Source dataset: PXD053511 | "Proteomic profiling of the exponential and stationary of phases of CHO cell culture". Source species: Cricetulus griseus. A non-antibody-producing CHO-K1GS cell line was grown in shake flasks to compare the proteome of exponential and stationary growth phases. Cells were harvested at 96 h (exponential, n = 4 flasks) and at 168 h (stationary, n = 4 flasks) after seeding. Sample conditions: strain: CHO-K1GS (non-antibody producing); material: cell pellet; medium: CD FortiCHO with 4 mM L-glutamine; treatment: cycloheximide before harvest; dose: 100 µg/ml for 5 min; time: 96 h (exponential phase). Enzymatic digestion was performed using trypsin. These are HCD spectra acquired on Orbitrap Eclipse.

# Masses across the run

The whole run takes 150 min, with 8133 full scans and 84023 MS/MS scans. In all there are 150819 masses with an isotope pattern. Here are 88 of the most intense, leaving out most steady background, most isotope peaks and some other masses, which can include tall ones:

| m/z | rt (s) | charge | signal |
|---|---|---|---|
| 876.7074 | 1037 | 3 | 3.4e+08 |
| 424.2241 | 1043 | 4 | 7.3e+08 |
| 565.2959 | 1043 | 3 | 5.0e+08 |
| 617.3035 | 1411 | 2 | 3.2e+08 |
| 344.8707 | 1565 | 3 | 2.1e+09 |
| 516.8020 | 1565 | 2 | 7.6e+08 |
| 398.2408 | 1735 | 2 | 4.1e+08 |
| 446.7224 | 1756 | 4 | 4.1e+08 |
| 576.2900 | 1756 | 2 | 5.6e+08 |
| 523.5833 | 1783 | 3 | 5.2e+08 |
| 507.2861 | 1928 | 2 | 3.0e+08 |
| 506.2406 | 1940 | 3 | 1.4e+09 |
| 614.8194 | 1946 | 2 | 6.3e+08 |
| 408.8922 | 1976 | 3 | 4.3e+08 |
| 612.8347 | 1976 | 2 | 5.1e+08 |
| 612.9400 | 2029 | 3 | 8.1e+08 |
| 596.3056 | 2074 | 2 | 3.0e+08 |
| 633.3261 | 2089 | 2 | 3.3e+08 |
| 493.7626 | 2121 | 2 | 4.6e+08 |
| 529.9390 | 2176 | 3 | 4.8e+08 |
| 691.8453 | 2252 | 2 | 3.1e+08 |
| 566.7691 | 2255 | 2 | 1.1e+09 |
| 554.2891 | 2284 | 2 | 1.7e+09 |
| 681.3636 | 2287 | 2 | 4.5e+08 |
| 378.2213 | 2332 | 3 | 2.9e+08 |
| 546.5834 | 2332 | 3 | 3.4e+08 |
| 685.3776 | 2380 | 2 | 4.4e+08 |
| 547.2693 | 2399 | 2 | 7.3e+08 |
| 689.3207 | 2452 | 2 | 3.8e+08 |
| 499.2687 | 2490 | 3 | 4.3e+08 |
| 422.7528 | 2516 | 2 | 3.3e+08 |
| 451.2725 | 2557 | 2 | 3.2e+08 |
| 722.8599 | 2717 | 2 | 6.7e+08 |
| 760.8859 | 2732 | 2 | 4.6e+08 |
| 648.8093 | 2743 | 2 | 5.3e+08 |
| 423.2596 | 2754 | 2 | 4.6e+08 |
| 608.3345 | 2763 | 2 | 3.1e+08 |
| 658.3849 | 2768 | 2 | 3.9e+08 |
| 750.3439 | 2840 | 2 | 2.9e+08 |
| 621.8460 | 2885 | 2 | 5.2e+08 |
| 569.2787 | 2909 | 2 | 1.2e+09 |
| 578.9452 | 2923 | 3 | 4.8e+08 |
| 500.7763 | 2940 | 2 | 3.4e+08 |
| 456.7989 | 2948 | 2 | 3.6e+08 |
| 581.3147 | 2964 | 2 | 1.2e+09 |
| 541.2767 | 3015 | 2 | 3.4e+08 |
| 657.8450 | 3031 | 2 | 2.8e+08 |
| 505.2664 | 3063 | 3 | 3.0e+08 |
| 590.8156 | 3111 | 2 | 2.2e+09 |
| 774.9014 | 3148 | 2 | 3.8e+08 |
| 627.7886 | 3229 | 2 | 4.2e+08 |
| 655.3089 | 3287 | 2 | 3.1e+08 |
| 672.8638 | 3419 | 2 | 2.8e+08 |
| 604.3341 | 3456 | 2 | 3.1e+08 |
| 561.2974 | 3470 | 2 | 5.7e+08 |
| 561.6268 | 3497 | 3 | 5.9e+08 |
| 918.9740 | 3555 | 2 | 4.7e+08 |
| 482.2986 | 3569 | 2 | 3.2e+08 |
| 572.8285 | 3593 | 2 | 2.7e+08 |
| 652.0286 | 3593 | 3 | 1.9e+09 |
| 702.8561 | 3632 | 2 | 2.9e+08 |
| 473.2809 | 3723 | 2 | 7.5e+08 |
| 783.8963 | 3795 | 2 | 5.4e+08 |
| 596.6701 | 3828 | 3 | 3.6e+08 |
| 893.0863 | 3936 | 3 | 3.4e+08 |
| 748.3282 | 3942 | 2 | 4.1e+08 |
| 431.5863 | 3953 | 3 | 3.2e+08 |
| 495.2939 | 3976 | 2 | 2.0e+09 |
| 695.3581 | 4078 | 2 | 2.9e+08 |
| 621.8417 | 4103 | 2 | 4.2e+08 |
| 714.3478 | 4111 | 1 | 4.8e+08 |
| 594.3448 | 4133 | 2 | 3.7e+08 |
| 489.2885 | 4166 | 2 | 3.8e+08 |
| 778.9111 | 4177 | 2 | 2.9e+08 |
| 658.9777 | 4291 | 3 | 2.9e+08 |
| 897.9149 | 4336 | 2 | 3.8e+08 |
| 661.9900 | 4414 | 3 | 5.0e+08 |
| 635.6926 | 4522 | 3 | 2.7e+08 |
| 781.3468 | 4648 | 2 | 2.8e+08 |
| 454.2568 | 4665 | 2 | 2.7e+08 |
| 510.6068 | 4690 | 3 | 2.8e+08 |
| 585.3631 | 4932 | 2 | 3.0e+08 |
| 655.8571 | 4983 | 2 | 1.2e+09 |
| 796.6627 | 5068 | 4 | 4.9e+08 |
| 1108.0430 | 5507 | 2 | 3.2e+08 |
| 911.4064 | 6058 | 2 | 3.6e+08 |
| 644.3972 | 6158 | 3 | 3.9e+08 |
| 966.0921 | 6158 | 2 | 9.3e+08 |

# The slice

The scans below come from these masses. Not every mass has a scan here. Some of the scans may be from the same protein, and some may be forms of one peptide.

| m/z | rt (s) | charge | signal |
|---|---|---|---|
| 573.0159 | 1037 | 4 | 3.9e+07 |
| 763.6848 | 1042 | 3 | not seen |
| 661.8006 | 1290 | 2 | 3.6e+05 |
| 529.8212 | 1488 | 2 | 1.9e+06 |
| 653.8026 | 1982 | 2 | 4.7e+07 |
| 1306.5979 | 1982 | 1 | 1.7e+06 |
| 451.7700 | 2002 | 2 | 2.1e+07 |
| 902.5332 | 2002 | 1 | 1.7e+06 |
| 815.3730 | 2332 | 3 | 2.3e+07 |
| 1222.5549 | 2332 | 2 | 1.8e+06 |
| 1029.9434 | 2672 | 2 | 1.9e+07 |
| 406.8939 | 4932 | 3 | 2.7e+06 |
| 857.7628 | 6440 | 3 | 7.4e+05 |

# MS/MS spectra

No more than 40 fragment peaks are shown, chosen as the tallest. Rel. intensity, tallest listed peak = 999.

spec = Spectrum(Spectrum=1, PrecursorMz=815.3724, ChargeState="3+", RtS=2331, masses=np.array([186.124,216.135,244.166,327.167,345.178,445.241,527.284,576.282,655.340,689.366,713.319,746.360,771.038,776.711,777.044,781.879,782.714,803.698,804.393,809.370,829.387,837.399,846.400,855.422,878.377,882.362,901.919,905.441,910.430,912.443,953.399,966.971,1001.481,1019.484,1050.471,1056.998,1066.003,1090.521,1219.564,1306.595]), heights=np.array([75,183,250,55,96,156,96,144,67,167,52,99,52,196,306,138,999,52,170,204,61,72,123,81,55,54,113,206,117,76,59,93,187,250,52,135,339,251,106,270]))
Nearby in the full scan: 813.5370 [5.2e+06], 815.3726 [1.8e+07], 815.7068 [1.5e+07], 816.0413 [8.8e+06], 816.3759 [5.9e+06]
Peak assignments:
244.166: y2 +PK
445.241: y5 +GGS
576.282: y6 +M
689.366: y7 +L
804.393: y8 +D
905.441: y9 +T
1019.484: y10 +N
1090.521: y11 +A
1219.564: y12 +E
1306.595: y13 +S
746.360: y15^2+ +GK
781.879: y16^2+ +A
846.400: y17^2+ +E
910.430: y18^2+ +Q
966.971: y19^2+ +L
1050.471: y20^2+ +S(ph)
216.135: b2 +SK
345.178: b3 +E
882.362: b7
953.399: b8 +A
713.319: b13^2+
878.377: b16^2+ +NTD
1001.481: y10-H2O
837.399: y17-H2O^2+
901.919: y18-NH3^2+
1066.003: y21-H3PO4^2+
327.167: b3-H2O
527.284: b5-H3PO4
655.340: b6-H3PO4
855.422: b8-H3PO4
912.443: b9-H3PO4
829.387: b16-H3PO4^2+
782.714: p-H3PO4^3+
809.370: p-H2O^3+
186.124: internal GK
Rank 1: SKES(ph)LQEAGKSEANTDLMGGSPK
Confidence: 0.99
Source protein: Monocarboxylate transporter 1 (Slc16a1, G3IDS7)

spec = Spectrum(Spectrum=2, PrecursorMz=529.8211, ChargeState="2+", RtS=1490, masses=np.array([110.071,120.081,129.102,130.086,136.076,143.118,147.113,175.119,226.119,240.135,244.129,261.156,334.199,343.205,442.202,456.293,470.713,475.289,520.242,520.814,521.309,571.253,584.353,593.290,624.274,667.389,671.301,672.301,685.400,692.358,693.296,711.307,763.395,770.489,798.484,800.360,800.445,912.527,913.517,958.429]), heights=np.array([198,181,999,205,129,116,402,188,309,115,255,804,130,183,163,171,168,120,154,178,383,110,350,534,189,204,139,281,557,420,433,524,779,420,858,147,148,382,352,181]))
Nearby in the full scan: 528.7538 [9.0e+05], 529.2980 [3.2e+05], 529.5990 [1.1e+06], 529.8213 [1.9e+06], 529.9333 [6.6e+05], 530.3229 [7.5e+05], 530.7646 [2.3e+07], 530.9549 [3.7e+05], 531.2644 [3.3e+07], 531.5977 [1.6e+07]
Peak assignments:
147.113: y1 +K
261.156: y2 +N
475.289: y4 +TI
456.293: b4
584.353: b5 +Q
685.400: b6 +T
798.484: b7 +I
912.527: b8 +N
129.102: y1-H2O
130.086: y1-NH3
244.129: y2-NH3
667.389: b6-H2O
334.199: b6-H2O^2+
770.489: a7
520.814: p-H2O^2+
521.309: p-NH3^2+
Rank 1: RSVLQTINK
Confidence: 0.99
Source protein: Monocarboxylate transporter 1 (Slc16a1, G3IDS7)
Probably mixed in: GHAGSVDSIAVNSSGTK, charge 3, m/z 529.60; its peaks: y6 593.290, b7 624.274, y7 692.358, b8 711.307, y8 763.395

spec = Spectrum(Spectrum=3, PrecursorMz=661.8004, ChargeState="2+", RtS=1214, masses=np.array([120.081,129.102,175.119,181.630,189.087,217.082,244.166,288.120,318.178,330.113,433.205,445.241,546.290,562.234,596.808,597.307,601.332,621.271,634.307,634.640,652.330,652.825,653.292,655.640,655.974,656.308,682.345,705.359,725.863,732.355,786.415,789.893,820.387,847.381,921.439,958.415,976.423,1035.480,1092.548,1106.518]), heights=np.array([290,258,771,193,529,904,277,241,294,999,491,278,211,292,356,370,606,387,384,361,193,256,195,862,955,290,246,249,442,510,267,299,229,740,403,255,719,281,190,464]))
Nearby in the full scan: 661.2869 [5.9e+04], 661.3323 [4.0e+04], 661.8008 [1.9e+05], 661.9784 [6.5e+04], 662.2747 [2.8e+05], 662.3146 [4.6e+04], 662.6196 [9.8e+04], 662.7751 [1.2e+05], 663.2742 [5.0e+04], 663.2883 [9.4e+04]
Peak assignments:
244.166: y2 +PK
445.241: y5 +GGS
705.359: y7 +LM(ox)
820.387: y8 +D
921.439: y9 +T
1035.480: y10 +N
1106.518: y11 +A
217.082: b2 +SE
288.120: b3 +A
129.102: y1-H2O
189.087: a2
653.292: p-NH3^2+
Rank 1: SEANTDLM(ox)GGSPK
Confidence: 0.99
Source protein: Monocarboxylate transporter 1 (Slc16a1, G3IDS7)
Probably mixed in: EAM(ox)EDGEIDGNK, charge 2, m/z 662.27; its peaks: y3 318.178, y4 433.205, y5 546.290, y7 732.355, y8 847.381, y9 976.423

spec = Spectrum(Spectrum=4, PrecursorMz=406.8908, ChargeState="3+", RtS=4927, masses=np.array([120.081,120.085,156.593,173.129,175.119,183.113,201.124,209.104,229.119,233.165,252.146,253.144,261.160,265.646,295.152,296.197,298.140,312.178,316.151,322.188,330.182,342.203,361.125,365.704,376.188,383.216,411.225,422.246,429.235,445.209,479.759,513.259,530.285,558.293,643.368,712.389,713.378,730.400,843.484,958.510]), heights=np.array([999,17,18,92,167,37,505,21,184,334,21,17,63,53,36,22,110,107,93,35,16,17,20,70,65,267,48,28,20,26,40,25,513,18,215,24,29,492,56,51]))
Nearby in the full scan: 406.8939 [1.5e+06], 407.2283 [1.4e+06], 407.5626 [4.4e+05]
Peak assignments:
175.119: y1 +R
312.178: y2 +H
156.593: y2^2+
383.216: y3 +A
530.285: y4 +F
265.646: y4^2+
643.368: y5 +L
322.188: y5^2+
730.400: y6 +S
365.704: y6^2+
843.484: y7 +L
422.246: y7^2+
958.510: y8 +D
479.759: y8^2+
261.160: b2 +FL
376.188: b3 +D
295.152: y2-NH3
513.259: y4-NH3
712.389: y6-H2O
713.378: y6-NH3
558.293: b5-H2O
233.165: a2
173.129: internal LS-CO
183.113: internal LS-H2O
201.124: internal LS
209.104: internal AH
229.119: internal LD
298.140: internal DLS-H2O
316.151: internal DLS
342.203: internal LDL
429.235: internal LDLS
120.081: imm. F
Rank 1: FLDLSLFAHR
Confidence: 0.90
Source protein: Monocarboxylate transporter 1 (Slc16a1, G3IDS7)

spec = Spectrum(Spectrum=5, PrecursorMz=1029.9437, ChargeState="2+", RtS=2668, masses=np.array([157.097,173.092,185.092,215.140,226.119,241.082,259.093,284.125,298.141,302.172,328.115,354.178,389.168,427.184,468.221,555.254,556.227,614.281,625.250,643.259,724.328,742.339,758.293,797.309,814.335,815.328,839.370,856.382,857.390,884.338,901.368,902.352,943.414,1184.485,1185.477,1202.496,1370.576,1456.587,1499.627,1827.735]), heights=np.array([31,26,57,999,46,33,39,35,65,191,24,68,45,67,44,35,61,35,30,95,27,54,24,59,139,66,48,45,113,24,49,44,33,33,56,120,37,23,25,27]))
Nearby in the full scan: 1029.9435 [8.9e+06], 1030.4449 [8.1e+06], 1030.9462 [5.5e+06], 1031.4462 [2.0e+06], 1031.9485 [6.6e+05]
Peak assignments:
215.140: y2 +PV
302.172: y3 +S
857.390: y8
173.092: b2 +AT
389.168: b4 +ES
614.281: b6 +PQ
742.339: b7 +Q
856.382: b8 +N
943.414: b9 +S
1202.496: b12 +SGD
1370.576: b14 +PA
1499.627: b15 +E
284.125: b3-H2O
724.328: b7-H2O
1184.485: b12-H2O
1185.477: b12-NH3
1827.735: b18-NH3
157.097: internal SP-CO
185.092: internal SP
226.119: internal PQ
241.082: internal EE-H2O
259.093: internal EE
298.141: internal PAE
354.178: internal PQQ
427.184: internal PAEE
468.221: internal PQQN
555.254: internal PQQNS
556.227: internal PAEEE
643.259: internal PAEEES
Rank 1: ATESPQQNSSGDPAEEESPV
Confidence: 0.99
Source protein: Monocarboxylate transporter 1 (Slc16a1, G3IDS7)

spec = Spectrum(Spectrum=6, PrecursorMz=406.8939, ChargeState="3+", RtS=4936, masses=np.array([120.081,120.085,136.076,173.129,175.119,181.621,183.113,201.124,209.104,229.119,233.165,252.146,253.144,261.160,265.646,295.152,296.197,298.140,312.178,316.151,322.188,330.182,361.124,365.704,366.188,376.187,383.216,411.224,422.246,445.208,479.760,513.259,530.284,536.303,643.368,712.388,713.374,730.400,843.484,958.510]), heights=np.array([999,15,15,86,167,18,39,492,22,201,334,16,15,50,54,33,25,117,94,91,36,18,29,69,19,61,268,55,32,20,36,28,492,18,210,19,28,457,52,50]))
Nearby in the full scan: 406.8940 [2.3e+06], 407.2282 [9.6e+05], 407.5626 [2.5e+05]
The same precursor as scan 4 and at about the same time. The peaks in common include that scan's y5, y5^2+, y6, y6^2+, y7, y7^2+, y8 and y8^2+.
Peak assignments:
175.119: y1 +R
312.178: y2 +H
383.216: y3 +A
530.284: y4 +F
265.646: y4^2+
643.368: y5 +L
322.188: y5^2+
730.400: y6 +S
365.704: y6^2+
843.484: y7 +L
422.246: y7^2+
958.510: y8 +D
479.760: y8^2+
536.303: y9^2+ +L
261.160: b2 +FL
376.187: b3 +D
295.152: y2-NH3
366.188: y3-NH3
513.259: y4-NH3
712.388: y6-H2O
713.374: y6-NH3
233.165: a2
173.129: internal LS-CO
183.113: internal LS-H2O
201.124: internal LS
209.104: internal AH
229.119: internal LD
298.140: internal DLS-H2O
316.151: internal DLS
120.081: imm. F
Rank 1: FLDLSLFAHR
Confidence: 0.99
Source protein: Monocarboxylate transporter 1 (Slc16a1, G3IDS7)

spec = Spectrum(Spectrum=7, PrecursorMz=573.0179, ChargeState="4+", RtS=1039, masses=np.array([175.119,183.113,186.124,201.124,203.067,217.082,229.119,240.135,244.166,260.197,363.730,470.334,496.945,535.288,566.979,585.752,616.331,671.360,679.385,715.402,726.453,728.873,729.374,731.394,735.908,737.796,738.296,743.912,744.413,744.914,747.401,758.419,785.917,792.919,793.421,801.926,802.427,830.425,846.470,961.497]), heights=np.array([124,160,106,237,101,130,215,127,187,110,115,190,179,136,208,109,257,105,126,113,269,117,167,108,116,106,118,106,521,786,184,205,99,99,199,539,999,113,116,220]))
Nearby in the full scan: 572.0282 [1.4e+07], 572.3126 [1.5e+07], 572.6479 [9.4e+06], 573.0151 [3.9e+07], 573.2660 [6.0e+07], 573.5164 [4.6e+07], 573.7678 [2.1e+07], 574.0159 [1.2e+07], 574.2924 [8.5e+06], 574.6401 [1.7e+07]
Peak assignments:
244.166: y2 +PK
616.331: y5 +DEK
715.402: y6 +V
830.425: y7 +D
240.135: b2 +(pyro)-QK
585.752: b10^2+
Rank 1: (pyro)-QKQEEGKEDDTSTDVDEKPK
Confidence: 0.90
Source protein: Monocarboxylate transporter 1 (Slc16a1, G3IDS7)

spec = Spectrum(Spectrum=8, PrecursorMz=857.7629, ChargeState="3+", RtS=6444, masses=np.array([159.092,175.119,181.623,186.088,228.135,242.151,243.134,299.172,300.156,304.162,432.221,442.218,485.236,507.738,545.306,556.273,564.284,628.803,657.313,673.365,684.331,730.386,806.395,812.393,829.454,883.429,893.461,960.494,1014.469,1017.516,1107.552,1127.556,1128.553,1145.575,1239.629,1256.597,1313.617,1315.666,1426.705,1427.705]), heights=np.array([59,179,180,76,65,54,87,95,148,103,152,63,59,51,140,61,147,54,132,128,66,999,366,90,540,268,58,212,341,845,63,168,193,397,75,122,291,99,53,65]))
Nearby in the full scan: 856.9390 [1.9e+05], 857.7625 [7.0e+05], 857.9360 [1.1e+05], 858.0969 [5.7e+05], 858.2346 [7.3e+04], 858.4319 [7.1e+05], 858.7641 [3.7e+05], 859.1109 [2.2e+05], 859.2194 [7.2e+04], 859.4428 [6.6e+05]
Peak assignments:
175.119: y1 +R
304.162: y2 +E
432.221: y3 +Q
545.306: y4 +L
673.365: y5 +Q
730.386: y6 +G
829.454: y7 +V
960.494: y8 +M
1017.516: y9 +G
1145.575: y10 +Q
228.135: b3 +VGA
299.172: b4 +A
485.236: b6 +GE
556.273: b7 +A
684.331: b8 +Q
812.393: b9 +Q
883.429: b10 +A
1014.469: b11 +M
1127.556: b12 +L
1256.597: b13 +E
1313.617: b14 +G
1426.705: b15 +L
1128.553: y10-NH3
564.284: y10-H2O^2+
1427.705: y13-NH3
186.088: internal QG
242.151: internal LQ
243.134: internal LE
300.156: internal LEG
Rank 1: VGAAGEAQQAMLEGLQGMVGQLQER
Confidence: 0.99
Source protein: EMILIN-1 (Emilin1, G3GXS2)

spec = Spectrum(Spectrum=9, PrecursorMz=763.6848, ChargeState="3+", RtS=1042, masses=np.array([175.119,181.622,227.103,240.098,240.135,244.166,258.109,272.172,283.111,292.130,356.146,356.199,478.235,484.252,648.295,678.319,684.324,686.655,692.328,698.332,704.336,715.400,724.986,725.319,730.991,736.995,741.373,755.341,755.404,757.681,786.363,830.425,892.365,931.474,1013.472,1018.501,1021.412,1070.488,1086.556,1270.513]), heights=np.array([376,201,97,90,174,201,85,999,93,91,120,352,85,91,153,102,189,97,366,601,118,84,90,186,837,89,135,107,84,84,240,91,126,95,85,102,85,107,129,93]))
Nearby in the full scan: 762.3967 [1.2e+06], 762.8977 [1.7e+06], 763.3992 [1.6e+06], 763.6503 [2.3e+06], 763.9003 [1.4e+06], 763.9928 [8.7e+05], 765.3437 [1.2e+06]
Same neutral mass as scan 7, in a different charge state and at about the same time. Recurring here: scan 7's b2, y2, y6 and y7.
Peak assignments:
244.166: y2 +PK
715.400: y6
830.425: y7 +D
931.474: y8 +T
1018.501: y9 +S
240.135: b2 +(pyro)-QK
757.681: p-H2O^3+
Rank 1: (pyro)-QKQEEGKEDDTSTDVDEKPK
Confidence: 0.90
Source protein: Monocarboxylate transporter 1 (Slc16a1, G3IDS7)

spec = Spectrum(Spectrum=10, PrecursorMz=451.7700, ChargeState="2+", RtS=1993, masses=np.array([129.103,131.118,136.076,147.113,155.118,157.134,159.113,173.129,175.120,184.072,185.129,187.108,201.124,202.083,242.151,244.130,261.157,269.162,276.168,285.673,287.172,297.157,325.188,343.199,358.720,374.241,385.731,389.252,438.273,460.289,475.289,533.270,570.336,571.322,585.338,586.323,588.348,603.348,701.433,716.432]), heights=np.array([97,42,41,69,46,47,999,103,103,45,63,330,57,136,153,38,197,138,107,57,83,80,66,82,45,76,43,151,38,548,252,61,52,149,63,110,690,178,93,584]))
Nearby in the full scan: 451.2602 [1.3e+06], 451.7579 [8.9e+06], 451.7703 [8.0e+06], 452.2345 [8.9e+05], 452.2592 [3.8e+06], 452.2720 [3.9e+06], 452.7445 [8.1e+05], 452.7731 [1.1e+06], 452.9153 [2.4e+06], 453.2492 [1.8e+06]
Compared with scan 2, this peptide measures about 156.10 Da lighter. The peaks in common include that scan's y1, y2 and y4.
Peak assignments:
147.113: y1 +K
261.157: y2 +N
374.241: y3 +I
475.289: y4 +T
603.348: y5 +Q
716.432: y6 +L
358.720: y6^2+
187.108: b2 +SV
129.103: y1-H2O
244.130: y2-NH3
585.338: y5-H2O
586.323: y5-NH3
159.113: a2
242.151: internal LQ
325.188: internal LQT-H2O
343.199: internal LQT
Rank 1: SVLQTINK
Confidence: 0.99
Source protein: Monocarboxylate transporter 1 (Slc16a1, G3IDS7)
Probably mixed in: GGSLQALTR, charge 2, m/z 451.76; its peaks: y1 175.120, b3 202.083, y2 276.168, y3 389.252, y4 460.289, y5 588.348, y6 701.433

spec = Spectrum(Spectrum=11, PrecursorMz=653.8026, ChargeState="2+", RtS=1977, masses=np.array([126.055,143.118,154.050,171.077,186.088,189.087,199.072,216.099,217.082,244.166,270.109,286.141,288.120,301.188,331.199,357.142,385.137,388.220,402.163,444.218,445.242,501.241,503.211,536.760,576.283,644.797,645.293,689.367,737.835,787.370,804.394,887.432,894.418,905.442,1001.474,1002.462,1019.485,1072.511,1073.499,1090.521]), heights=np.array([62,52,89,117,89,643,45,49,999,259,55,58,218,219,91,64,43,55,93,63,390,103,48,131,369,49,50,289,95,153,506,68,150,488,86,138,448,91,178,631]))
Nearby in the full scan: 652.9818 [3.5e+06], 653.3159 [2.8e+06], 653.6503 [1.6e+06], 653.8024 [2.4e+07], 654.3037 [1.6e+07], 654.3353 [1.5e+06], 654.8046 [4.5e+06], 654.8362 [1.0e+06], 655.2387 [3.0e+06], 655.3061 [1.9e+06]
Relative to scan 3, this peptide measures about 16.00 Da lighter. The peaks in common include scan 3's b2, b3, y2 and y5. Moved by the same mass: scan 3's y7 to 689.367, y8 to 804.394, y9 to 905.442, y10 to 1019.485, y11 to 1090.521.
Peak assignments:
244.166: y2 +PK
331.199: y3 +S
388.220: y4 +G
445.242: y5 +G
576.283: y6 +M
689.367: y7 +L
804.394: y8 +D
905.442: y9 +T
1019.485: y10 +N
1090.521: y11 +A
217.082: b2 +SE
288.120: b3 +A
402.163: b4 +N
503.211: b5 +T
787.370: y8-NH3
887.432: y9-H2O
444.218: y9-H2O^2+
1001.474: y10-H2O
1002.462: y10-NH3
501.241: y10-H2O^2+
1072.511: y11-H2O
1073.499: y11-NH3
536.760: y11-H2O^2+
199.072: b2-H2O
270.109: b3-H2O
385.137: b4-NH3
189.087: a2
644.797: p-H2O^2+
645.293: p-NH3^2+
186.088: internal AN
216.099: internal NT
Rank 1: SEANTDLMGGSPK
Confidence: 0.99
Source protein: Monocarboxylate transporter 1 (Slc16a1, G3IDS7)

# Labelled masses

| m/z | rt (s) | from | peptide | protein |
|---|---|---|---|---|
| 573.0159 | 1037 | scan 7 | (pyro)-QKQEEGKEDDTSTDVDEKPK | Slc16a1 |
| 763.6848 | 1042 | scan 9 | (pyro)-QKQEEGKEDDTSTDVDEKPK | Slc16a1 |
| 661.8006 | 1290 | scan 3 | SEANTDLM(ox)GGSPK | Slc16a1 |
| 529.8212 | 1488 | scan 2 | RSVLQTINK | Slc16a1 |
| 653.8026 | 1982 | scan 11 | SEANTDLMGGSPK | Slc16a1 |
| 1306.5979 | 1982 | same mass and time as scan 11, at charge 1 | SEANTDLMGGSPK | Slc16a1 |
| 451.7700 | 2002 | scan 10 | SVLQTINK | Slc16a1 |
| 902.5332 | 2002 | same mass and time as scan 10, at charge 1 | SVLQTINK | Slc16a1 |
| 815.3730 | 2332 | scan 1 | SKES(ph)LQEAGKSEANTDLMGGSPK | Slc16a1 |
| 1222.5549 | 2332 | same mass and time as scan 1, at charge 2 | SKES(ph)LQEAGKSEANTDLMGGSPK | Slc16a1 |
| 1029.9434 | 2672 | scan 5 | ATESPQQNSSGDPAEEESPV | Slc16a1 |
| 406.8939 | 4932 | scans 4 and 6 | FLDLSLFAHR | Slc16a1 |
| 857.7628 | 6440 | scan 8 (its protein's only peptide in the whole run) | VGAAGEAQQAMLEGLQGMVGQLQER | Emilin1 (rests on one peptide) |

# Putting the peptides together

- Scans 1, 2, 3, 4, 5, 6, 7, 9, 10 and 11: 7 peptides of Monocarboxylate transporter 1 (Slc16a1, G3IDS7). These scans cover residues 210-232, 236-254, 451-470 and 475-494 of its 494 residues.